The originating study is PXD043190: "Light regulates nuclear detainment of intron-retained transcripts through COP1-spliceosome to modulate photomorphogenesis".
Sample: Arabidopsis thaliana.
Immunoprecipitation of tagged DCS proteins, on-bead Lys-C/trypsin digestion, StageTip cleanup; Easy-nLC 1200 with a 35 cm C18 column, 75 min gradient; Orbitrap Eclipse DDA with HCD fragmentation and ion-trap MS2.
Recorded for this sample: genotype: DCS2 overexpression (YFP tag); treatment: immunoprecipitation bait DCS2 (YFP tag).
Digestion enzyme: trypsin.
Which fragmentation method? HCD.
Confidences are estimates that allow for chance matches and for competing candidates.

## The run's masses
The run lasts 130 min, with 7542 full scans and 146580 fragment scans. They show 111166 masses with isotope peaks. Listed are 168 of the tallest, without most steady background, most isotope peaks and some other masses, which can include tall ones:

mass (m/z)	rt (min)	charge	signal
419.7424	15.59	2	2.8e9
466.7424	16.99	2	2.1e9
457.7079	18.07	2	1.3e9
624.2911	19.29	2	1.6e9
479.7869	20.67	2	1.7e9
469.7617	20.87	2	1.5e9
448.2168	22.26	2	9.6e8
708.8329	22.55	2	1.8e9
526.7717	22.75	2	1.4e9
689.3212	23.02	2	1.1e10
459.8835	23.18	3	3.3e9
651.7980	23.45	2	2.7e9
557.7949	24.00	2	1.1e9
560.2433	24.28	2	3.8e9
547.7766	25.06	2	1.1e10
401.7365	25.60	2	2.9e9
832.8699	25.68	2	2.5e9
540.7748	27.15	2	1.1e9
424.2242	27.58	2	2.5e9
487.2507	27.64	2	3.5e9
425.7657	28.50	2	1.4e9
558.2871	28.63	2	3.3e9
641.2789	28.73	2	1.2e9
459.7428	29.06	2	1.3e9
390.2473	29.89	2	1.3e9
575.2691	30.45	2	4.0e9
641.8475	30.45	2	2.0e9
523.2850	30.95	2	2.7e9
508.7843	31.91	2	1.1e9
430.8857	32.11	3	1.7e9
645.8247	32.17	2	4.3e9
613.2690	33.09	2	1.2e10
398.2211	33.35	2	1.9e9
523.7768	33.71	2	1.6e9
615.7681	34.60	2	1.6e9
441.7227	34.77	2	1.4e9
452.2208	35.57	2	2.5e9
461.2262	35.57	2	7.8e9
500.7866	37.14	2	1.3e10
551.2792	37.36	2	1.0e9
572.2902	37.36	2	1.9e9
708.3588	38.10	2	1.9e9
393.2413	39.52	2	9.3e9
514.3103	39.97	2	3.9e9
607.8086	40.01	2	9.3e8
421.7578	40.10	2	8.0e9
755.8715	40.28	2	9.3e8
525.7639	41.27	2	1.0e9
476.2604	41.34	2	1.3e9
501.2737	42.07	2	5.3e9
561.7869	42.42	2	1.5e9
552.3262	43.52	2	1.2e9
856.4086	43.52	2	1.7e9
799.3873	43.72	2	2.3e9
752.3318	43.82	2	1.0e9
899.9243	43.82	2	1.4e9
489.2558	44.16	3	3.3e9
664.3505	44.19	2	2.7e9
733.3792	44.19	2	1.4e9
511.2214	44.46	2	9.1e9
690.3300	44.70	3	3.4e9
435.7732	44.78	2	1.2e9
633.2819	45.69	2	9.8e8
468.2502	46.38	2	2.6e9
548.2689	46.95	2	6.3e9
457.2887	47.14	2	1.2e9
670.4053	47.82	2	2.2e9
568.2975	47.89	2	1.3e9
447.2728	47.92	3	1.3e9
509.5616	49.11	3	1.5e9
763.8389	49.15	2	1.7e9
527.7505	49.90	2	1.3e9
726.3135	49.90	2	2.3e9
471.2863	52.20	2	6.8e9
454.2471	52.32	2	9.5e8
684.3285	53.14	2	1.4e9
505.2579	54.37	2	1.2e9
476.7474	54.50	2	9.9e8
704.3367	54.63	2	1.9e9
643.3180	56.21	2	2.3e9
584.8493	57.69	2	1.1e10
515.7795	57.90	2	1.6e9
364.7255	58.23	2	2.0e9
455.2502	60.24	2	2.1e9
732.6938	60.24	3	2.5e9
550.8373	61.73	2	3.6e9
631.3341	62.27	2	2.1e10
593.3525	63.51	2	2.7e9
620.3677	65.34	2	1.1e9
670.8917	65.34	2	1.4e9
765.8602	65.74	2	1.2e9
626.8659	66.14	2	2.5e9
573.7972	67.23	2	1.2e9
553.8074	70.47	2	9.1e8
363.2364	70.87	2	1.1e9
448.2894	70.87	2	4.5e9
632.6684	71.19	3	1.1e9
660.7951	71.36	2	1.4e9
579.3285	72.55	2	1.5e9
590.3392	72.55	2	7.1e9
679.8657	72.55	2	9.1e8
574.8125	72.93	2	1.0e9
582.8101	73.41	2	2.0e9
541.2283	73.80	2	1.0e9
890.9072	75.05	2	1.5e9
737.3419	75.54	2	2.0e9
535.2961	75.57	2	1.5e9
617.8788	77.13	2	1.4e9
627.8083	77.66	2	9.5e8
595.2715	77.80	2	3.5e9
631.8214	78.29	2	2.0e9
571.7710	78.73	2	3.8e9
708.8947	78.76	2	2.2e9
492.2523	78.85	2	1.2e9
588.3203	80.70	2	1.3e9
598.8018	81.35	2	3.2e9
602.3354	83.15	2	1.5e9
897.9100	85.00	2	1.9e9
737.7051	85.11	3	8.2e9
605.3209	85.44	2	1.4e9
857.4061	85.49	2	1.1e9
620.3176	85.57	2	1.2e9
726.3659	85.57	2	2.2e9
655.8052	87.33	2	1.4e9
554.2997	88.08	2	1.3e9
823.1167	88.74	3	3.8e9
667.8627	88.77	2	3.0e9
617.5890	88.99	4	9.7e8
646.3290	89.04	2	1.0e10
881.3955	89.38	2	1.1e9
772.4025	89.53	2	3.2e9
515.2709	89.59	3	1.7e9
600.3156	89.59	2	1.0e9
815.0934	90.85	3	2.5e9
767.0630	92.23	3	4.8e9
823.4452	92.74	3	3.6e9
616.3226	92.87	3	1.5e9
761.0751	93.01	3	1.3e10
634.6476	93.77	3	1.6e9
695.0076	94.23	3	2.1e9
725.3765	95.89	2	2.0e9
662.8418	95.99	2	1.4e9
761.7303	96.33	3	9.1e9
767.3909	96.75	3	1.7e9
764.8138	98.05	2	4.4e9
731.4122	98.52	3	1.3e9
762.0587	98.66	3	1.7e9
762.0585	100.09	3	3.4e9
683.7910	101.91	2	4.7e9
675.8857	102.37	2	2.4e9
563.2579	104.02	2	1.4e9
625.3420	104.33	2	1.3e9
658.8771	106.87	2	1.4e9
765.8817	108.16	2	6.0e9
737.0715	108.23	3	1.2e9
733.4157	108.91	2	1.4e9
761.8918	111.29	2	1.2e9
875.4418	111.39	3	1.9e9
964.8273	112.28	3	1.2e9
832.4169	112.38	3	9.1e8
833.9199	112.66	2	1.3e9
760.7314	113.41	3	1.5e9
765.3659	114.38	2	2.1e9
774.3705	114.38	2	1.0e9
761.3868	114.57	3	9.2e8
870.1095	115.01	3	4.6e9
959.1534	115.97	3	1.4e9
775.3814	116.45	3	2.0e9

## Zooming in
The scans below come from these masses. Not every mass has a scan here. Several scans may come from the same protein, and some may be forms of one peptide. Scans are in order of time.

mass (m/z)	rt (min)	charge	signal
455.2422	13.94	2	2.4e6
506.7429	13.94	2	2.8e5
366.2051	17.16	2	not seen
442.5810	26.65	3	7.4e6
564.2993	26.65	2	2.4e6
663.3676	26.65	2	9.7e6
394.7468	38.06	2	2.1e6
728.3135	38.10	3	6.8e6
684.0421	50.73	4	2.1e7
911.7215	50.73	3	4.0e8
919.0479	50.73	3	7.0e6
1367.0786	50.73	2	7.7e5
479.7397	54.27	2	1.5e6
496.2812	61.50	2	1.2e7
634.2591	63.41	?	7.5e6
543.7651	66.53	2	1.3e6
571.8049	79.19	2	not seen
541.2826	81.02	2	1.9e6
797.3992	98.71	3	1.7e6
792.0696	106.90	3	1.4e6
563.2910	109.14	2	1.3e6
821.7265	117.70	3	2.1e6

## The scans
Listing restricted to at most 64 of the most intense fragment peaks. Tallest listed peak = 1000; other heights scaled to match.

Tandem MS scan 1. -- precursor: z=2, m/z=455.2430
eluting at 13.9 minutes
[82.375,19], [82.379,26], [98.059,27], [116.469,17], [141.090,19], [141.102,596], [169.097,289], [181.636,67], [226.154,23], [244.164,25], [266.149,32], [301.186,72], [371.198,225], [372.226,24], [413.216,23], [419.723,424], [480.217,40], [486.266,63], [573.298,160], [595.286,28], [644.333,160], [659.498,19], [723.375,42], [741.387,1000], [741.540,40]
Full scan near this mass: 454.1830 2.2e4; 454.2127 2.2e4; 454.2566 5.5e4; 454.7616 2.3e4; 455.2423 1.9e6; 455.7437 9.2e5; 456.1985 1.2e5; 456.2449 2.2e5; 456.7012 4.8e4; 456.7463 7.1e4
Rank 1: APPASGGAGPK
Conf.: secure, 99%
From: Heat shock 70 kDa protein 1 (HSP70-1, P22953) (or a close relative)
Peak assignments: 244.164 y(2) +PK, 301.186 y(3) +G, 372.226 y(4) +A, 486.266 y(6) +GG, 573.298 y(7) +S, 644.333 y(8) +A, 741.387 y(9) +P, 371.198 y(9)++, 419.723 y(10)++ +P, 169.097 b(2) +AP, 266.149 b(3) +P, 226.154 y(2)-H2O, 723.375 y(9)-H2O, 141.102 a(2)

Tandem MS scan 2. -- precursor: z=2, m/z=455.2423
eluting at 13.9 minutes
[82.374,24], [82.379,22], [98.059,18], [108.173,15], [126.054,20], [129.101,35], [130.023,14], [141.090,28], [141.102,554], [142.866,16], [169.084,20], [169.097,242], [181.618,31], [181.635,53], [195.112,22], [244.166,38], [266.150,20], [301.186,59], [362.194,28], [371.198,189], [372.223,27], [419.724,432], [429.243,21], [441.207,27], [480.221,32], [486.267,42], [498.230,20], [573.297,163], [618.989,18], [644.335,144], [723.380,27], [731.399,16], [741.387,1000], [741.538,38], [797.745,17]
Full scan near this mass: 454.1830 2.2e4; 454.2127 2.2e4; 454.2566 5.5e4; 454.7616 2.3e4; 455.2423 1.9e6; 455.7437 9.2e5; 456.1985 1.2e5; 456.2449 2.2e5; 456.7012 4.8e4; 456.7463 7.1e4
Same precursor as scan 1 and at about the same time. The peaks in common include scan 1's y(3), y(4), y(6), y(7), y(8), y(9), y(9)++ and y(10)++.
Rank 1: APPASGGAGPK
Conf.: secure, 99%
From: Heat shock 70 kDa protein 1 (HSP70-1, P22953) (or a close relative)
Peak assignments: 244.166 y(2) +PK, 301.186 y(3) +G, 372.223 y(4) +A, 429.243 y(5) +G, 486.267 y(6) +G, 573.297 y(7) +S, 644.335 y(8) +A, 741.387 y(9) +P, 371.198 y(9)++, 419.724 y(10)++ +P, 169.097 b(2) +AP, 266.150 b(3) +P, 129.101 y(1)-H2O, 723.380 y(9)-H2O, 362.194 y(9)-H2O++, 141.102 a(2), 195.112 int. PP, 441.207 int. PASGGA

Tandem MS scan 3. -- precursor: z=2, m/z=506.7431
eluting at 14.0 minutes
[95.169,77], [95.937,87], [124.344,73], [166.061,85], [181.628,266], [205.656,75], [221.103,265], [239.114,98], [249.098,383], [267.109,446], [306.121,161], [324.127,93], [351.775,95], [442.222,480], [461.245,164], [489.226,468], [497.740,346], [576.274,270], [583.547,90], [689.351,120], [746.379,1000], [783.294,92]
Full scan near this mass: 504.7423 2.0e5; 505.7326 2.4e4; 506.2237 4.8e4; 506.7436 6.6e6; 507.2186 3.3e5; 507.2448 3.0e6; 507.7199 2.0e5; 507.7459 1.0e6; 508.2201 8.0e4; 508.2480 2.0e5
Rank 1: EHGIDQTGR
Conf.: secure, 99%
From: Tubulin beta-7 chain (TUBB7, P29515)
Peak assignments: 461.245 y(4), 576.274 y(5) +D, 689.351 y(6) +I, 746.379 y(7) +G, 442.222 y(8)++ +H, 267.109 b(2) +EH, 324.127 b(3) +G, 249.098 b(2)-H2O, 306.121 b(3)-H2O, 239.114 a(2), 497.740 precursor-H2O++

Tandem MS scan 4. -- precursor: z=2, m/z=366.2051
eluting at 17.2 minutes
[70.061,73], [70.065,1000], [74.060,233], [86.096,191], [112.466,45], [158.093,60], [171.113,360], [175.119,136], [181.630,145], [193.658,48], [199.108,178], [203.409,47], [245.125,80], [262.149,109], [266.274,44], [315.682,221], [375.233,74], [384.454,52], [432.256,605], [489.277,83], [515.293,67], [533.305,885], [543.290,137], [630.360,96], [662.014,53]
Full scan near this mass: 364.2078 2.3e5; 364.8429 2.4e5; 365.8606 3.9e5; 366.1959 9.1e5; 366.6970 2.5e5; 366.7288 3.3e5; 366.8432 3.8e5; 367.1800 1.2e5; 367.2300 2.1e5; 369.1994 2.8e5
Rank 1: TPTGLSR
Conf.: secure, 99%
From: hypothetical protein (At1g56580, A0A178WAJ6)
Peak assignments: 175.119 y(1) +R, 262.149 y(2) +S, 375.233 y(3) +L, 432.256 y(4) +G, 533.305 y(5) +T, 630.360 y(6) +P, 315.682 y(6)++, 199.108 b(2) +TP, 158.093 y(1)-NH3, 245.125 y(2)-NH3, 515.293 y(5)-H2O, 74.060 a(1), 171.113 a(2), 70.065 immonium P, 86.096 immonium L/I

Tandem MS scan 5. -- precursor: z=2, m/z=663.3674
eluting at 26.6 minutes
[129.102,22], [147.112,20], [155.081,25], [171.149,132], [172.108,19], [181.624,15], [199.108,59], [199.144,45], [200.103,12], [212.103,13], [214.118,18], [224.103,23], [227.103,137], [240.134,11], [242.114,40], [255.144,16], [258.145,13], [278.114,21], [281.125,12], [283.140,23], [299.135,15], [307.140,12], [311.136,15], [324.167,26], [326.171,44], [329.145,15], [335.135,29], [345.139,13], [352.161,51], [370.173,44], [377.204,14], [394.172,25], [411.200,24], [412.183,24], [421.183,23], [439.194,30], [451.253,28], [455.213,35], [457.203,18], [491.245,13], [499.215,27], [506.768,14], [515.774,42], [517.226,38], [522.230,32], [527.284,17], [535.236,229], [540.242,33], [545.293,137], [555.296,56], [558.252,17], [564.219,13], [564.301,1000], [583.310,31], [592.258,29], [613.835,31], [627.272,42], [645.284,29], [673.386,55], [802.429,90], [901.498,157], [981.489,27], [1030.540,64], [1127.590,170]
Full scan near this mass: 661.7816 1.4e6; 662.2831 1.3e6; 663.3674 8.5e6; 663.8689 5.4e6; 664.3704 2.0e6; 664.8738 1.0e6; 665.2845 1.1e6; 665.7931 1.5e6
Rank 1: VVPEVEKPATEK
Conf.: secure, 99%
From: hypothetical protein (At1g56580, A0A178WAJ6)
Peak assignments: 147.112 y(1) +K, 377.204 y(3) +TE, 545.293 y(5) +PA, 673.386 y(6) +K, 802.429 y(7) +E, 901.498 y(8) +V, 451.253 y(8)++, 1030.540 y(9) +E, 515.774 y(9)++, 1127.590 y(10) +P, 564.301 y(10)++, 613.835 y(11)++ +V, 199.144 b(2) +VV, 129.102 y(1)-H2O, 258.145 y(2)-H2O, 527.284 y(5)-H2O, 506.768 y(9)-H2O++, 555.296 y(10)-H2O++, 171.149 a(2), 199.108 int. PE-CO, 227.103 int. PE, 326.171 int. VPE, 455.213 int. PEVE, 583.310 int. PEVEK

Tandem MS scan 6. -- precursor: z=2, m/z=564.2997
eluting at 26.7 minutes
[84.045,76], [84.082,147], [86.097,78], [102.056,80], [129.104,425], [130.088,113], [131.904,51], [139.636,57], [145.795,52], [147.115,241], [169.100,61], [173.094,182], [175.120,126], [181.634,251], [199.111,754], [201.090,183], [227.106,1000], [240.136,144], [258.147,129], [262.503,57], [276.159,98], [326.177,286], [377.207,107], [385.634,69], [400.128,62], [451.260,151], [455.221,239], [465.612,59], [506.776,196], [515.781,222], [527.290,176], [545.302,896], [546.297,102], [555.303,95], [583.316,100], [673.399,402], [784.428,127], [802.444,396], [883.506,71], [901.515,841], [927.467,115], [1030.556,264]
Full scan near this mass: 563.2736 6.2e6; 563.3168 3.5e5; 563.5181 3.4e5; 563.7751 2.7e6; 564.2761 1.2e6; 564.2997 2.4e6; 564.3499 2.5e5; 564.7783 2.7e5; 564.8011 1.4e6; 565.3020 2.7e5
Compared with scan 5, the neutral mass is about 198.14 Da lighter. The two peak together, so the shorter may have broken off the longer in the ion source. Recurring here: scan 5's y(3), y(5), y(6), y(7), y(8), y(8)++, y(9) and y(9)++.
Rank 1: PEVEKPATEK
Conf.: secure, 99%
From: hypothetical protein (At1g56580, A0A178WAJ6)
Peak assignments: 147.115 y(1) +K, 276.159 y(2) +E, 377.207 y(3) +T, 545.302 y(5) +PA, 673.399 y(6) +K, 802.444 y(7) +E, 901.515 y(8) +V, 451.260 y(8)++, 1030.556 y(9) +E, 515.781 y(9)++, 227.106 b(2) +PE, 326.177 b(3) +V, 455.221 b(4) +E, 583.316 b(5) +K, 129.104 y(1)-H2O, 130.088 y(1)-NH3, 258.147 y(2)-H2O, 527.290 y(5)-H2O, 784.428 y(7)-H2O, 883.506 y(8)-H2O, 506.776 y(9)-H2O++, 199.111 a(2), 555.303 precursor-H2O++, 169.100 int. PA, 173.094 int. AT, 84.045 immonium E-H2O, 84.082 immonium K-NH3, 102.056 immonium E

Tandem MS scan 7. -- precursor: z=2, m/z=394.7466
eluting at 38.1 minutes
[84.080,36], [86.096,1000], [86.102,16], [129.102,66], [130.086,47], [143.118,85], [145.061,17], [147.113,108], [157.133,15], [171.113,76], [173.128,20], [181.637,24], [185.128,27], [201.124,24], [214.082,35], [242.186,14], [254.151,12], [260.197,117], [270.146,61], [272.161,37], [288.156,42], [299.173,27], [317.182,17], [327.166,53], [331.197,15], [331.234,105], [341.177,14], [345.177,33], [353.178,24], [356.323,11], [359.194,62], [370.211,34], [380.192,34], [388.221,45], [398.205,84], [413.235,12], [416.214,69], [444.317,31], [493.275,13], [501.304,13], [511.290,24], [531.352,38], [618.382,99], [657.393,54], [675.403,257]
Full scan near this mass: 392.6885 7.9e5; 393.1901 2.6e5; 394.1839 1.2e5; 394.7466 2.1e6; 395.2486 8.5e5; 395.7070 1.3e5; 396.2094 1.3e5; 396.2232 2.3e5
Rank 1: LGSSLALK
Conf.: secure, 99%
From: At1g18720/F6A14_17 (At1g18720, Q9M9U3)
Peak assignments: 147.113 y(1) +K, 260.197 y(2) +L, 331.234 y(3) +A, 444.317 y(4) +L, 531.352 y(5) +S, 618.382 y(6) +S, 675.403 y(7) +G, 171.113 b(2) +LG, 345.177 b(4) +SS, 129.102 y(1)-H2O, 130.086 y(1)-NH3, 242.186 y(2)-H2O, 657.393 y(7)-H2O, 327.166 b(4)-H2O, 511.290 b(6)-H2O, 143.118 a(2), 317.182 a(4), 145.061 int. GS, 157.133 int. LA-CO, 173.128 int. SL-CO, 185.128 int. LA, 201.124 int. SL, 254.151 int. SLA-H2O, 270.146 int. SSL-H2O, 272.161 int. SLA, 288.156 int. SSL, 359.194 int. SSLA, 84.080 immonium K-NH3, 86.096 immonium L/I

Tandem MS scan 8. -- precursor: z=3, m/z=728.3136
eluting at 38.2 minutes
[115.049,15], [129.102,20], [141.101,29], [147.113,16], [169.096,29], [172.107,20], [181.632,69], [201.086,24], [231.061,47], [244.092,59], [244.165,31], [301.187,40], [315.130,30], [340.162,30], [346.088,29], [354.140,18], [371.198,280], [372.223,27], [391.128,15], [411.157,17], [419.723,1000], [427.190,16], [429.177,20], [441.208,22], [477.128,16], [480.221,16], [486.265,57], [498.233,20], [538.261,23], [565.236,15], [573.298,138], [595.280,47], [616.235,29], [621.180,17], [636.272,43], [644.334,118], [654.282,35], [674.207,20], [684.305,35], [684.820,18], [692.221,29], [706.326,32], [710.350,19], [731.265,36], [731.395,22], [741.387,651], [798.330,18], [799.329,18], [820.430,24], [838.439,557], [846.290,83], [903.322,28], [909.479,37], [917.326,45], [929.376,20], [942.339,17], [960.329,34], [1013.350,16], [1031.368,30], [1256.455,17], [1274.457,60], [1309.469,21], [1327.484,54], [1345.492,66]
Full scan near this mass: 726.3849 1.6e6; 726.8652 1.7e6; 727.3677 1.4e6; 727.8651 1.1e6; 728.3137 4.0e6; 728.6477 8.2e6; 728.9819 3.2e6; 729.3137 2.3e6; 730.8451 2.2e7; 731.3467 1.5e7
Against scan 1, the neutral mass is about 1273.45 Da heavier. The peaks in common include scan 1's y(3), y(4), y(6), y(7), y(8), y(9), y(9)++ and y(10)++.
Rank 1: GGEAGGPGASGMDDDAPPASGGAGPK
Conf.: secure, 99%
From: Heat shock 70 kDa protein 1 (HSP70-1, P22953)
Peak assignments: 147.113 y(1) +K, 244.165 y(2) +P, 301.187 y(3) +G, 372.223 y(4) +A, 486.265 y(6) +GG, 573.298 y(7) +S, 644.334 y(8) +A, 741.387 y(9) +P, 371.198 y(9)++, 838.439 y(10) +P, 419.723 y(10)++, 909.479 y(11) +A, 115.049 b(2) +GG, 244.092 b(3) +E, 315.130 b(4) +A, 429.177 b(6) +GG, 654.282 b(9) +PGA, 798.330 b(11) +SG, 929.376 b(12) +M, 1274.457 b(15) +DDD, 1345.492 b(16) +A, 129.102 y(1)-H2O, 820.430 y(10)-H2O, 354.140 b(5)-H2O, 411.157 b(6)-H2O, 565.236 b(8)-H2O, 636.272 b(9)-H2O, 1256.455 b(15)-H2O, 1327.484 b(16)-H2O, 141.101 int. AP-CO, 169.096 int. AP, 201.086 int. EA, 231.061 int. DD, 346.088 int. DDD, 391.128 int. SGMD, 441.208 int. PASGGA, 477.128 int. MDDD, 799.329 b(11) isotope

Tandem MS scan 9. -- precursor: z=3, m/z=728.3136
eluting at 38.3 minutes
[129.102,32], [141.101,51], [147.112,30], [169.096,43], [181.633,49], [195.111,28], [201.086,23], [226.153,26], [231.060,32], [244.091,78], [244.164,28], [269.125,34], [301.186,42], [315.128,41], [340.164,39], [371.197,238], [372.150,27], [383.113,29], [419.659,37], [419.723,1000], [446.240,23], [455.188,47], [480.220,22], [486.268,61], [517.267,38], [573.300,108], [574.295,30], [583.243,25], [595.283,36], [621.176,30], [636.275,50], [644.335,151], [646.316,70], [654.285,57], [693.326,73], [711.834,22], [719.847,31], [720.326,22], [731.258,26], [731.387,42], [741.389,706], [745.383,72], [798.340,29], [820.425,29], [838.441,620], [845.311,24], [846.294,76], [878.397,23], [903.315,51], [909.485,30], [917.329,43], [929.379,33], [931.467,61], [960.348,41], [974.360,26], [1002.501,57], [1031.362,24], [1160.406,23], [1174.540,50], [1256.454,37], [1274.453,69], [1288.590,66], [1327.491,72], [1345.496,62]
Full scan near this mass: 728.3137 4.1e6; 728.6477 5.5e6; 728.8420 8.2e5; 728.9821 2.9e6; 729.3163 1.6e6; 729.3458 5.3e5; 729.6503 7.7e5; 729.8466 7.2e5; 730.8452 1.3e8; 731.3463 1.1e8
The same precursor as scan 8 and at about the same time. The peaks in common include scan 8's y(6), y(7), y(8), y(9), y(9)++, y(10), y(10)++ and y(11).
Rank 1: GGEAGGPGASGMDDDAPPASGGAGPK
Conf.: secure, 99%
From: Heat shock 70 kDa protein 1 (HSP70-1, P22953)
Peak assignments: 147.112 y(1) +K, 244.164 y(2) +P, 301.186 y(3) +G, 486.268 y(6) +GGA, 573.300 y(7) +S, 644.335 y(8) +A, 741.389 y(9) +P, 371.197 y(9)++, 838.441 y(10) +P, 419.723 y(10)++, 909.485 y(11) +A, 244.091 b(3) +GGE, 315.128 b(4) +A, 372.150 b(5) +G, 583.243 b(8) +GPG, 654.285 b(9) +A, 798.340 b(11) +SG, 929.379 b(12) +M, 1274.453 b(15) +DDD, 1345.496 b(16) +A, 129.102 y(1)-H2O, 226.153 y(2)-H2O, 820.425 y(10)-H2O, 446.240 y(11)-H2O++, 636.275 b(9)-H2O, 1256.454 b(15)-H2O, 1327.491 b(16)-H2O, 141.101 int. AP-CO, 169.096 int. AP, 195.111 int. PP, 201.086 int. EA, 231.060 int. DD, 269.125 int. GGPG

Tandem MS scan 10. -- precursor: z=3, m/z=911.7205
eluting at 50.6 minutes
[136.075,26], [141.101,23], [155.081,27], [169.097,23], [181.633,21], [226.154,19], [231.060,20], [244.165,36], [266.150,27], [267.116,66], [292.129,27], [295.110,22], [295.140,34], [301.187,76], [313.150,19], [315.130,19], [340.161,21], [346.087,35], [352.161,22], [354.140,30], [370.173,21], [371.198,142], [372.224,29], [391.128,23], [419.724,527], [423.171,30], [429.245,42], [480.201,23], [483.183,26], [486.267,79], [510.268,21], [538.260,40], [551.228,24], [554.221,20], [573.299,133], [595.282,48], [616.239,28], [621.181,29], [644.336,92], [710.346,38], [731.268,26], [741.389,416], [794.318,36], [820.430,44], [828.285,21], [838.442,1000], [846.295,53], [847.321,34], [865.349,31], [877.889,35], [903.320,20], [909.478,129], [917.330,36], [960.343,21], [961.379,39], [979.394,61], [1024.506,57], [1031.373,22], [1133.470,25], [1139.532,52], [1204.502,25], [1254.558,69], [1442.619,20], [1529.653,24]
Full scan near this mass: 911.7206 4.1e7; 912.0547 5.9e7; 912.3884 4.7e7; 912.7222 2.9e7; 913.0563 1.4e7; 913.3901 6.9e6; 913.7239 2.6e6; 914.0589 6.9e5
Against scan 8, the neutral mass is about 550.22 Da heavier. Recurring here: scan 8's y(6), y(7), y(8), y(9), y(9)++, y(10), y(10)++ and y(11). Shifted by that mass: that scan's b(3) to 794.318 (b(8) here), b(4) to 865.349 (b(9) here), b(6) to 979.394 (b(11) here), b(9) to 1204.502 (b(14) here).
Rank 1: MYQGAGGEAGGPGASGMDDDAPPASGGAGPK
Conf.: secure, 99%
From: Heat shock 70 kDa protein 1 (HSP70-1, P22953)
Peak assignments: 244.165 y(2) +PK, 301.187 y(3) +G, 372.224 y(4) +A, 429.245 y(5) +G, 486.267 y(6) +G, 573.299 y(7) +S, 644.336 y(8) +A, 741.389 y(9) +P, 371.198 y(9)++, 838.442 y(10) +P, 419.724 y(10)++, 909.478 y(11) +A, 1024.506 y(12) +D, 1139.532 y(13) +D, 1254.558 y(14) +D, 1442.619 y(16) +GM, 1529.653 y(17) +S, 877.889 y(20)++ +PGA, 295.110 b(2) +MY, 423.171 b(3) +Q, 551.228 b(5) +GA, 794.318 b(8) +GGE, 865.349 b(9) +A, 979.394 b(11) +GG, 1133.470 b(13) +PG, 1204.502 b(14) +A, 226.154 y(2)-H2O, 820.430 y(10)-H2O, 961.379 b(11)-H2O, 267.116 a(2), 141.101 int. AP-CO, 155.081 int. GP, 169.097 int. AP, 231.060 int. DD, 266.150 int. APP, 292.129 int. YQ, 313.150 int. PGAS, 315.130 int. AGGE, 346.087 int. DDD, 370.173 int. PGASG, 391.128 int. SGMD, 136.075 immonium Y

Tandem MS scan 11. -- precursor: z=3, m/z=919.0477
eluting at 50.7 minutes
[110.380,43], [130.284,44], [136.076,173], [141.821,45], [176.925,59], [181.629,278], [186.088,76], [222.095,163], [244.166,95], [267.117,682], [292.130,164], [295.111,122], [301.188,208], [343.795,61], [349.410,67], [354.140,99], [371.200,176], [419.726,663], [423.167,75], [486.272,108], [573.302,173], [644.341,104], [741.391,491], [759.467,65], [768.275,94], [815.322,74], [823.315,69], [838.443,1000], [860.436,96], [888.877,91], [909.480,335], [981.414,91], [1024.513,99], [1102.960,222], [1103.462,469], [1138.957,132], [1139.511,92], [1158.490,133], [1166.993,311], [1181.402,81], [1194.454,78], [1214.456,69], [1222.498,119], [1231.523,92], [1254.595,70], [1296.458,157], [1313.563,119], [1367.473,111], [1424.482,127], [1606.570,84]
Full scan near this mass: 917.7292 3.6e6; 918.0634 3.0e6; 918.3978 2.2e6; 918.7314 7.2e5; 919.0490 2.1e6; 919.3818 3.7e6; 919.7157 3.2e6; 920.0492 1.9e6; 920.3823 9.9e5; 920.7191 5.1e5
Against scan 10, the neutral mass is about 21.98 Da heavier. The peaks in common include scan 10's y(7), y(8), y(9), y(9)++, y(10), y(10)++, y(11) and y(12). Moved by the same mass, divided by the ion's charge: scan 10's y(20)++ to 888.877.
Rank 1: MYQGAGGEAGGPGASGMDDDAPPASGGAGPK plus a sodium ion in place of a proton (+21.982 Da), site not determined
Conf.: probable, 90%
From: Heat shock 70 kDa protein 1 (HSP70-1, P22953)
Peak assignments: 244.166 y(2) +PK, 301.188 y(3) +G, 486.272 y(6) +GGA, 573.302 y(7) +S, 644.341 y(8) +A, 741.391 y(9) +P, 371.200 y(9)++, 838.443 y(10) +P, 419.726 y(10)++, 909.480 y(11) +A, 1024.513 y(12) +D, 888.877 y(20)++, 981.414 y(23)++ +AGG, 1102.960 y(26)++ +GGE, 1166.993 y(28)++ +GA, 295.111 b(2) +MY, 423.167 b(3) +Q, 1158.490 y(28)-NH3++, 1222.498 y(29)-NH3++, 267.117 a(2), 186.088 int. QG, 292.130 int. YQ, 136.076 immonium Y, 1103.462 y(26)++ isotope

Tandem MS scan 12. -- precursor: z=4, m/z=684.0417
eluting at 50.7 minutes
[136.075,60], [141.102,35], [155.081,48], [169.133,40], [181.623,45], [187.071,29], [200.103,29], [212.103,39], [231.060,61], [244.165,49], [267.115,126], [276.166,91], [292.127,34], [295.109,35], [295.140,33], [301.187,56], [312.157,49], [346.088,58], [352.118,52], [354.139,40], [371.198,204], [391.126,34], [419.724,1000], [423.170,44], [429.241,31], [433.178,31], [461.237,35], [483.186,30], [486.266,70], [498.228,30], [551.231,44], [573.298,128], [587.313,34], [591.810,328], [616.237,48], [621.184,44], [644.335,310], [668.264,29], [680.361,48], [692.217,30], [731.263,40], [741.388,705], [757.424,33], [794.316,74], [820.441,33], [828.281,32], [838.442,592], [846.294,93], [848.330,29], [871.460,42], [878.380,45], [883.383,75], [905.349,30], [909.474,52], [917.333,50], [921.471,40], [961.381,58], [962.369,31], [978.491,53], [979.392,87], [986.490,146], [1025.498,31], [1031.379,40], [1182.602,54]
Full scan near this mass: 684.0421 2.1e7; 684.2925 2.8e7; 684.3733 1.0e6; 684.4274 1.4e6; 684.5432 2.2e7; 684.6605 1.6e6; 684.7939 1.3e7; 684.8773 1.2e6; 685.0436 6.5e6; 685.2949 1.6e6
The same neutral mass as scan 10, in a different charge state and at about the same time. The peaks in common include that scan's y(6), y(7), y(8), y(9), y(9)++, y(10), y(10)++ and y(11).
Rank 1: MYQGAGGEAGGPGASGMDDDAPPASGGAGPK
Conf.: probable, 90%
From: Heat shock 70 kDa protein 1 (HSP70-1, P22953)
Peak assignments: 244.165 y(2) +PK, 301.187 y(3) +G, 429.241 y(5) +GA, 486.266 y(6) +G, 573.298 y(7) +S, 644.335 y(8) +A, 741.388 y(9) +P, 371.198 y(9)++, 838.442 y(10) +P, 419.724 y(10)++, 909.474 y(11) +A, 295.109 b(2) +MY, 423.170 b(3) +Q, 551.231 b(5) +GA, 794.316 b(8) +GGE, 979.392 b(11) +AGG, 848.330 b(9)-NH3, 905.349 b(10)-NH3, 961.381 b(11)-H2O, 962.369 b(11)-NH3, 267.115 a(2), 155.081 int. GP, 187.071 int. GE, 212.103 int. GGP, 231.060 int. DD, 292.127 int. YQ, 346.088 int. DDD, 391.126 int. SGMD, 136.075 immonium Y

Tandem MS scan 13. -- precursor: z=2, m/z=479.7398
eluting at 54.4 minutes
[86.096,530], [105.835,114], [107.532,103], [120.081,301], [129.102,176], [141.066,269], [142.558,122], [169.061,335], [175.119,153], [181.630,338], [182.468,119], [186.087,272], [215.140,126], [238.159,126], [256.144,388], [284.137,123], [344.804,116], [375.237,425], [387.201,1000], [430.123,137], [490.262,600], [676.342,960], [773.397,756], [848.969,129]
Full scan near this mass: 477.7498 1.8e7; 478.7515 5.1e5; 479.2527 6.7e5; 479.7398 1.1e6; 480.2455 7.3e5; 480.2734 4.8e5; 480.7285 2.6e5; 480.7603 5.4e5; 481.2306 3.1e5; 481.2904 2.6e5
Rank 1: ANPWDLSR
Conf.: secure, 99%
From: Glutamyl-tRNA(Gln) amidotransferase subunit A, chloroplastic/mitochondrial (GATA, Q9LI77)
Peak assignments: 175.119 y(1) +R, 375.237 y(3) +LS, 490.262 y(4) +D, 676.342 y(5) +W, 773.397 y(6) +P, 387.201 y(6)++, 186.087 b(2) +AN, 169.061 b(2)-NH3, 86.096 immonium L/I

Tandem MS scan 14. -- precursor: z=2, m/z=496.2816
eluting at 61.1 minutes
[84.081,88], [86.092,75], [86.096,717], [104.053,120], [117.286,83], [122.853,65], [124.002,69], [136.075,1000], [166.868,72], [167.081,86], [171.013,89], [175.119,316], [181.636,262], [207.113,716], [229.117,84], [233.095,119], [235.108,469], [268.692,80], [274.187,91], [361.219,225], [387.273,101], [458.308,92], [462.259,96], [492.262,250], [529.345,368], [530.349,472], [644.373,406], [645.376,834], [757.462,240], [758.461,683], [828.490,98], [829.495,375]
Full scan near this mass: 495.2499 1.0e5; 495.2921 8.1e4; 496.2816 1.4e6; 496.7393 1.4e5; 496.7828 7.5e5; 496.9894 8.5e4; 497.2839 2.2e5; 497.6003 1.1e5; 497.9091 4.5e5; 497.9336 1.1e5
Rank 1: YAIDAAIVR
Conf.: secure, 98%
From: Cullin-1 (AT9943_LOCUS14653, A0A7G2EVP4) (or a close relative)
Peak assignments: 175.119 y(1) +R, 274.187 y(2) +V, 387.273 y(3) +I, 458.308 y(4) +A, 529.345 y(5) +A, 644.373 y(6) +D, 757.462 y(7) +I, 828.490 y(8) +A, 235.108 b(2) +YA, 207.113 a(2), 229.117 int. ID, 86.096 immonium L/I, 136.075 immonium Y

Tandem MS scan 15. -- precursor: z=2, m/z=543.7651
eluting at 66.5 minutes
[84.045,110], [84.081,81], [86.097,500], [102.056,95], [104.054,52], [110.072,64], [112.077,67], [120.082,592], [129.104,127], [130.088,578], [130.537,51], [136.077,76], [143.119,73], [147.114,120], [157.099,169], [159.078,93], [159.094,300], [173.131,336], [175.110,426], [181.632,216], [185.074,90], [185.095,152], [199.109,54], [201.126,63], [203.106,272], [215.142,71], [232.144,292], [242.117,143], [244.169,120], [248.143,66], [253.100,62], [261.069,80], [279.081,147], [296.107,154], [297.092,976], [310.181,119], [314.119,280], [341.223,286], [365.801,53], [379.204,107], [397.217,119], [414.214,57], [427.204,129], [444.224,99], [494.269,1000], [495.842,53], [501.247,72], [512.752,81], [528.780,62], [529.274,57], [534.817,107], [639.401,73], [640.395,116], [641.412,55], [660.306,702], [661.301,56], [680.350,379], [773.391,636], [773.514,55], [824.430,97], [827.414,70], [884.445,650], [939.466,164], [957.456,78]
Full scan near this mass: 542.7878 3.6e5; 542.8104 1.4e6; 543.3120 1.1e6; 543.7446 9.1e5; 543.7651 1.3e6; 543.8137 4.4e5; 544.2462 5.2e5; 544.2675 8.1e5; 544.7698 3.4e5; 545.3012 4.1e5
Rank 1: TTGFWPSYK
Conf.: secure, 99%
From: Cullin-1 (AT9943_LOCUS14653, A0A7G2EVP4) (or a close relative)
Peak assignments: 147.114 y(1) +K, 310.181 y(2) +Y, 397.217 y(3) +S, 494.269 y(4) +P, 680.350 y(5) +W, 827.414 y(6) +F, 414.214 y(6)++, 884.445 y(7) +G, 203.106 b(2) +TT, 129.104 y(1)-H2O, 130.088 y(1)-NH3, 379.204 y(3)-H2O, 185.095 b(2)-H2O, 242.117 b(3)-H2O, 175.110 a(2), 84.081 immonium K-NH3, 120.082 immonium F, 136.077 immonium Y, 159.094 immonium W

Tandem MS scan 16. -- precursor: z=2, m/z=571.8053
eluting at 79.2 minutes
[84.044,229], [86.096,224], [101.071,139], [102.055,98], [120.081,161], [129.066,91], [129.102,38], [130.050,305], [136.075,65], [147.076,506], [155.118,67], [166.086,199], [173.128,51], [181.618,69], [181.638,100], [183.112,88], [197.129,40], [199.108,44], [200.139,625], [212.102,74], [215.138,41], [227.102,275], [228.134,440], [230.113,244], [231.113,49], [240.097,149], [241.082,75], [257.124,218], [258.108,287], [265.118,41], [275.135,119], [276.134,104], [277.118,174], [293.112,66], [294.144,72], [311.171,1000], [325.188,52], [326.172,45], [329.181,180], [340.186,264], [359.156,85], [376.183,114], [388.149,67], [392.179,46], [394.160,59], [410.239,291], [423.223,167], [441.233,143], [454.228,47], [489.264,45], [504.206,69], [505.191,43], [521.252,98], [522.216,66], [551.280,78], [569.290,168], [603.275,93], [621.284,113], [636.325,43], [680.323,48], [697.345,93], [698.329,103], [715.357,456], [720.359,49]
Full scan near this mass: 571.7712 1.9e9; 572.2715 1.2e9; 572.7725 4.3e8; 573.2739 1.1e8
Rank 1: NLTVPELTQQ
Conf.: secure, 99%
From: Tubulin beta-7 chain (TUBB7, P29515)
Peak assignments: 147.076 y(1) +Q, 275.135 y(2) +Q, 376.183 y(3) +T, 489.264 y(4) +L, 715.357 y(6) +PE, 228.134 b(2) +NL, 329.181 b(3) +T, 129.066 y(1)-H2O, 130.050 y(1)-NH3, 257.124 y(2)-H2O, 258.108 y(2)-NH3, 359.156 y(3)-NH3, 697.345 y(6)-H2O, 698.329 y(6)-NH3, 311.171 b(3)-H2O, 410.239 b(4)-H2O, 200.139 a(2), 197.129 int. VP, 199.108 int. PE-CO, 212.102 int. TQ-H2O, 215.138 int. LT, 227.102 int. PE, 230.113 int. TQ, 326.172 int. VPE, 340.186 int. PEL, 441.233 int. PELT, 569.290 int. PELTQ, 84.044 immonium E-H2O, 86.096 immonium L/I, 101.071 immonium Q, 102.055 immonium E

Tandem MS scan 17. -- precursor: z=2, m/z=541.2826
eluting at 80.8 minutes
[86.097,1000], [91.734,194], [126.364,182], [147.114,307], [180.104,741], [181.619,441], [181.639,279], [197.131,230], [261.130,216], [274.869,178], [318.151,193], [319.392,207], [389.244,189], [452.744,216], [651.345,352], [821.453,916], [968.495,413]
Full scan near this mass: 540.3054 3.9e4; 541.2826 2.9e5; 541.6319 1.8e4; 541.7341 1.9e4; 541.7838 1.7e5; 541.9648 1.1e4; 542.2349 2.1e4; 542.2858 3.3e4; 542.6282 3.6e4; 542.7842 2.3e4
Rank 1: IM[+15.9949]GLFDLEK
Conf.: secure, 99%
From: At1g18720/F6A14_17 (At1g18720, Q9M9U3)
Peak assignments: 147.114 y(1) +K, 389.244 y(3) +LE, 651.345 y(5) +FD, 821.453 y(7) +GL, 968.495 y(8) +M[+15.9949], 261.130 b(2) +IM[+15.9949], 318.151 b(3) +G, 197.131 b(2)-CH4SO, 86.097 immonium L/I

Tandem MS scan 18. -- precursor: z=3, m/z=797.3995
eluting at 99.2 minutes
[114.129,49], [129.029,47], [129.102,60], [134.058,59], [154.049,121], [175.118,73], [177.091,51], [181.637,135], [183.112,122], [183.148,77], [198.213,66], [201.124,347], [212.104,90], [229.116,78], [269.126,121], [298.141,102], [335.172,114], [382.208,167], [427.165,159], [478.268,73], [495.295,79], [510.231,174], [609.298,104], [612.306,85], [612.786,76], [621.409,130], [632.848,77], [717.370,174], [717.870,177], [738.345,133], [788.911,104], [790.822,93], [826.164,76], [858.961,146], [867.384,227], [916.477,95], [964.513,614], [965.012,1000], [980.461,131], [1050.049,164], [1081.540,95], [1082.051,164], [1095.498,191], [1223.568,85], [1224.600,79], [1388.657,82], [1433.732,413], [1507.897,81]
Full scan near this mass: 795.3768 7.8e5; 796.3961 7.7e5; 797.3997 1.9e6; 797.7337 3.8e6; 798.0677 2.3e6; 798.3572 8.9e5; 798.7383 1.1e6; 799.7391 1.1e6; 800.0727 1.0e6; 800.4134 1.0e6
Rank 1: EVSM[+15.9949]PNGLLPLKDIEEVGYDR
Conf.: secure, 99%
From: hypothetical protein (At1g56580, A0A178WAJ6)
Peak assignments: 175.118 y(1) +R, 510.231 y(4) +GYD, 609.298 y(5) +V, 738.345 y(6) +E, 867.384 y(7) +E, 980.461 y(8) +I, 1095.498 y(9) +D, 1223.568 y(10) +K, 612.306 y(10)++, 1433.732 y(12) +PL, 717.370 y(12)++, 858.961 y(15)++ +GLL, 964.513 y(17)++ +PN, 1081.540 y(19)++ +SM[+15.9949], 229.116 b(2) +EV, 298.141 b(3)-H2O, 201.124 a(2), 212.104 int. PN, 269.126 int. PNG, 382.208 int. PNGL, 495.295 int. PNGLL, 717.870 y(12)++ isotope, 965.012 y(17)++ isotope, 1082.051 y(19)++ isotope

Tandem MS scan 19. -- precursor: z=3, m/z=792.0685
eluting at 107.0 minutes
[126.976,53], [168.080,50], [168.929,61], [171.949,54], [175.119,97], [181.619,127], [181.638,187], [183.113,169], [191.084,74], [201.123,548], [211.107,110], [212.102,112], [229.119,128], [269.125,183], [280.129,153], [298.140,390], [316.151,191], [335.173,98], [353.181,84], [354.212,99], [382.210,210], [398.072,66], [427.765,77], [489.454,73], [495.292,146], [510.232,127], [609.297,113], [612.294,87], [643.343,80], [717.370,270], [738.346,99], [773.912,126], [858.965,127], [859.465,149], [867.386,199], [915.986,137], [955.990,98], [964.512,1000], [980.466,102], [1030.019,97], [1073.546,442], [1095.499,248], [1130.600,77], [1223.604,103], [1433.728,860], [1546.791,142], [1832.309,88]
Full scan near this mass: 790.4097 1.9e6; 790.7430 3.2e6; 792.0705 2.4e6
Relative to scan 18, the neutral mass is about 15.99 Da lighter. Recurring here: that scan's y(6), y(7), y(8), y(9), y(12), y(12)++, y(15)++ and y(17)++. Moved by the same mass, divided by the ion's charge: scan 18's y(19)++ to 1073.546.
Rank 1: EVSMPNGLLPLKDIEEVGYDR
Conf.: secure, 99%
From: hypothetical protein (At1g56580, A0A178WAJ6)
Peak assignments: 175.119 y(1) +R, 510.232 y(4) +GYD, 609.297 y(5) +V, 738.346 y(6) +E, 867.386 y(7) +E, 980.466 y(8) +I, 1095.499 y(9) +D, 1223.604 y(10) +K, 1433.728 y(12) +PL, 717.370 y(12)++, 773.912 y(13)++ +L, 858.965 y(15)++ +GL, 915.986 y(16)++ +N, 964.512 y(17)++ +P, 1073.546 y(19)++ +SM, 229.119 b(2) +EV, 316.151 b(3) +S, 955.990 y(17)-NH3++, 211.107 b(2)-H2O, 298.140 b(3)-H2O, 201.123 a(2), 212.102 int. PN, 269.125 int. PNG, 382.210 int. PNGL, 495.292 int. PNGLL, 859.465 y(15)++ isotope

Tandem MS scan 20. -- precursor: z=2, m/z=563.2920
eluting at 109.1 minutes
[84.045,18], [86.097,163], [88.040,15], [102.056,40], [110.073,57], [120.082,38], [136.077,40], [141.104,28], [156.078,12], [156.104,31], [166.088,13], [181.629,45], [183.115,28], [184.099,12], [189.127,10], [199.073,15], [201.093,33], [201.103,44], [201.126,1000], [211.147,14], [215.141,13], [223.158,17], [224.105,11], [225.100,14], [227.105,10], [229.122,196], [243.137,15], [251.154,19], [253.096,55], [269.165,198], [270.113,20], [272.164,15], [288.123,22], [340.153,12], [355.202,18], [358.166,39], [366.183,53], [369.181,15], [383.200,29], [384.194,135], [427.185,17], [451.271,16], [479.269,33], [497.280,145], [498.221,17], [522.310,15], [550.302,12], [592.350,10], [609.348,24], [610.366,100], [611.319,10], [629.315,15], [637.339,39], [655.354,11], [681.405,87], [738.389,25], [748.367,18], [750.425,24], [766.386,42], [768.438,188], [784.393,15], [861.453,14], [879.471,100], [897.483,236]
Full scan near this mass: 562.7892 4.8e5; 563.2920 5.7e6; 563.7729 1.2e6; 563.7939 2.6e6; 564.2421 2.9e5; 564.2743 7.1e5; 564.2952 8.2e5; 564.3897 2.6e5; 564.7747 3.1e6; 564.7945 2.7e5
Rank 1: DIESALLDHL
Conf.: secure, 99%
From: Cullin-1 (AT9943_LOCUS14653, A0A7G2EVP4)
Peak assignments: 269.165 y(2) +HL, 384.194 y(3) +D, 497.280 y(4) +L, 610.366 y(5) +L, 681.405 y(6) +A, 768.438 y(7) +S, 897.483 y(8) +E, 229.122 b(2) +DI, 358.166 b(3) +E, 251.154 y(2)-H2O, 366.183 y(3)-H2O, 479.269 y(4)-H2O, 592.350 y(5)-H2O, 750.425 y(7)-H2O, 879.471 y(8)-H2O, 340.153 b(3)-H2O, 427.185 b(4)-H2O, 611.319 b(6)-H2O, 88.040 a(1), 201.126 a(2), 215.141 int. IE-CO, 225.100 int. DH-CO, 243.137 int. IE, 253.096 int. DH, 270.113 int. ESA-H2O, 272.164 int. SAL, 288.123 int. ESA, 84.045 immonium E-H2O, 86.097 immonium L/I, 102.056 immonium E, 110.073 immonium H

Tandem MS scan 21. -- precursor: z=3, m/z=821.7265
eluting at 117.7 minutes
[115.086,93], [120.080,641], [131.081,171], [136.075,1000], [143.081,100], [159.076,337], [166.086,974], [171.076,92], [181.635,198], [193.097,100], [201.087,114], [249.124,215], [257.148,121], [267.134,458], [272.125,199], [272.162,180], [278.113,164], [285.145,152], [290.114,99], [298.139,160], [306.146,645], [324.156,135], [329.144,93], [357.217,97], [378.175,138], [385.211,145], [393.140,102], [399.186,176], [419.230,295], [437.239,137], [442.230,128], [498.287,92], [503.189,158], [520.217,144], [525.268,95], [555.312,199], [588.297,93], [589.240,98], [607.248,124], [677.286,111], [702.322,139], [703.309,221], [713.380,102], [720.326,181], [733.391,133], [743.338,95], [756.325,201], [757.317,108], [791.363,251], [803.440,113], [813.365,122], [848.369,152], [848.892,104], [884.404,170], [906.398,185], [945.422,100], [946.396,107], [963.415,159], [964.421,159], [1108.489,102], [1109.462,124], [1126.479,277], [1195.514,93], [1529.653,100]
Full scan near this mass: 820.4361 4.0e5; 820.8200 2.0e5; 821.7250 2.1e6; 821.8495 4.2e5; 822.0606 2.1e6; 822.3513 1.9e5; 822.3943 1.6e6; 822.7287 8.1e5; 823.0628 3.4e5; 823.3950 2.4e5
Rank 1: YGGGANSLADGYSTGTGLAAEIIGTF
Conf.: secure, 99%
From: Aquaporin PIP2-1 (PIP2-1, P43286)
Peak assignments: 166.086 y(1) +F, 267.134 y(2) +T, 324.156 y(3) +G, 437.239 y(4) +I, 278.113 b(3) +YGG, 520.217 b(6) +GAN, 607.248 b(7) +S, 720.326 b(8) +L, 791.363 b(9) +A, 906.398 b(10) +D, 963.415 b(11) +G, 1126.479 b(12) +Y, 1529.653 b(17), 249.124 y(2)-H2O, 306.146 y(3)-H2O, 419.230 y(4)-H2O, 803.440 y(8)-H2O, 503.189 b(6)-NH3, 589.240 b(7)-H2O, 702.322 b(8)-H2O, 703.309 b(8)-NH3, 946.396 b(11)-NH3, 1109.462 b(12)-NH3, 1195.514 b(13)-H2O, 193.097 a(2), 115.086 int. AA-CO, 131.081 int. TG-CO, 143.081 int. AA, 159.076 int. TG, 201.087 int. AE, 272.125 int. AAE, 272.162 int. SLA, 385.211 int. LAAE, 120.080 immonium F, 136.075 immonium Y, 964.421 b(11) isotope

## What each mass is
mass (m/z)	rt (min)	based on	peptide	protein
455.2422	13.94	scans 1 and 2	APPASGGAGPK	HSP70-1 (or a close relative)
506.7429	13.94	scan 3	EHGIDQTGR	TUBB7
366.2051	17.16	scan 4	TPTGLSR	hypothetical protein (A0A178WAJ6)
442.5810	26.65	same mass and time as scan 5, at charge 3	VVPEVEKPATEK	hypothetical protein (A0A178WAJ6)
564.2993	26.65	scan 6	PEVEKPATEK	hypothetical protein (A0A178WAJ6)
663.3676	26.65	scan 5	VVPEVEKPATEK	hypothetical protein (A0A178WAJ6)
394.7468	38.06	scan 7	LGSSLALK	At1g18720/F6A14_17 (Q9M9U3)
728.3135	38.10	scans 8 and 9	GGEAGGPGASGMDDDAPPASGGAGPK	HSP70-1
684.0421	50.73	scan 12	MYQGAGGEAGGPGASGMDDDAPPASGGAGPK	HSP70-1
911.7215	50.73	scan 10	MYQGAGGEAGGPGASGMDDDAPPASGGAGPK	HSP70-1
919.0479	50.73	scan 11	MYQGAGGEAGGPGASGMDDDAPPASGGAGPK and a sodium ion in place of a proton (+21.982 Da), position not fixed by the fragments	HSP70-1
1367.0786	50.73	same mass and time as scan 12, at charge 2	MYQGAGGEAGGPGASGMDDDAPPASGGAGPK	HSP70-1
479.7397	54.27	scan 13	ANPWDLSR	GATA
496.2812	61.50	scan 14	YAIDAAIVR	Cullin-1 (A0A7G2EVP4) (or a close relative)
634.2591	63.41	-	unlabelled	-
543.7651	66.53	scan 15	TTGFWPSYK	Cullin-1 (A0A7G2EVP4) (or a close relative)
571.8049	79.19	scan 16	NLTVPELTQQ	TUBB7
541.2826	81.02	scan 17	IM[+15.9949]GLFDLEK	At1g18720/F6A14_17 (Q9M9U3)
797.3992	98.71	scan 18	EVSM[+15.9949]PNGLLPLKDIEEVGYDR	hypothetical protein (A0A178WAJ6)
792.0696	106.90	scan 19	EVSMPNGLLPLKDIEEVGYDR	hypothetical protein (A0A178WAJ6)
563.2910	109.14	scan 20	DIESALLDHL	Cullin-1 (A0A7G2EVP4)
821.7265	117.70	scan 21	YGGGANSLADGYSTGTGLAAEIIGTF	PIP2-1

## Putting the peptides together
- Scans 1, 2, 8, 9, 10, 11 and 12: 3 peptides of Heat shock 70 kDa protein 1 (HSP70-1, P22953). These scans cover residues 616-646 of its 651 residues. 1 of the peptides could also come from a close relative.
- Scans 3 and 16: 2 peptides of Tubulin beta-7 chain (TUBB7, P29515). These scans cover residues 27-35 and 283-292 of its 449 residues.
- Scans 4, 5, 6, 18 and 19: 4 peptides of hypothetical protein (At1g56580, A0A178WAJ6). These scans cover residues 31-51, 125-131 and 139-150 of its 166 residues.
- Scans 7 and 17: 2 peptides of At1g18720/F6A14_17 (At1g18720, Q9M9U3). These scans cover residues 4-12 and 114-121 of its 206 residues.
- Scans 14, 15 and 20: 3 peptides of Cullin-1 (AT9943_LOCUS14653, A0A7G2EVP4). These scans cover residues 510-518, 671-679 and 894-903 of its 1007 residues. 2 of the peptides could also come from a close relative.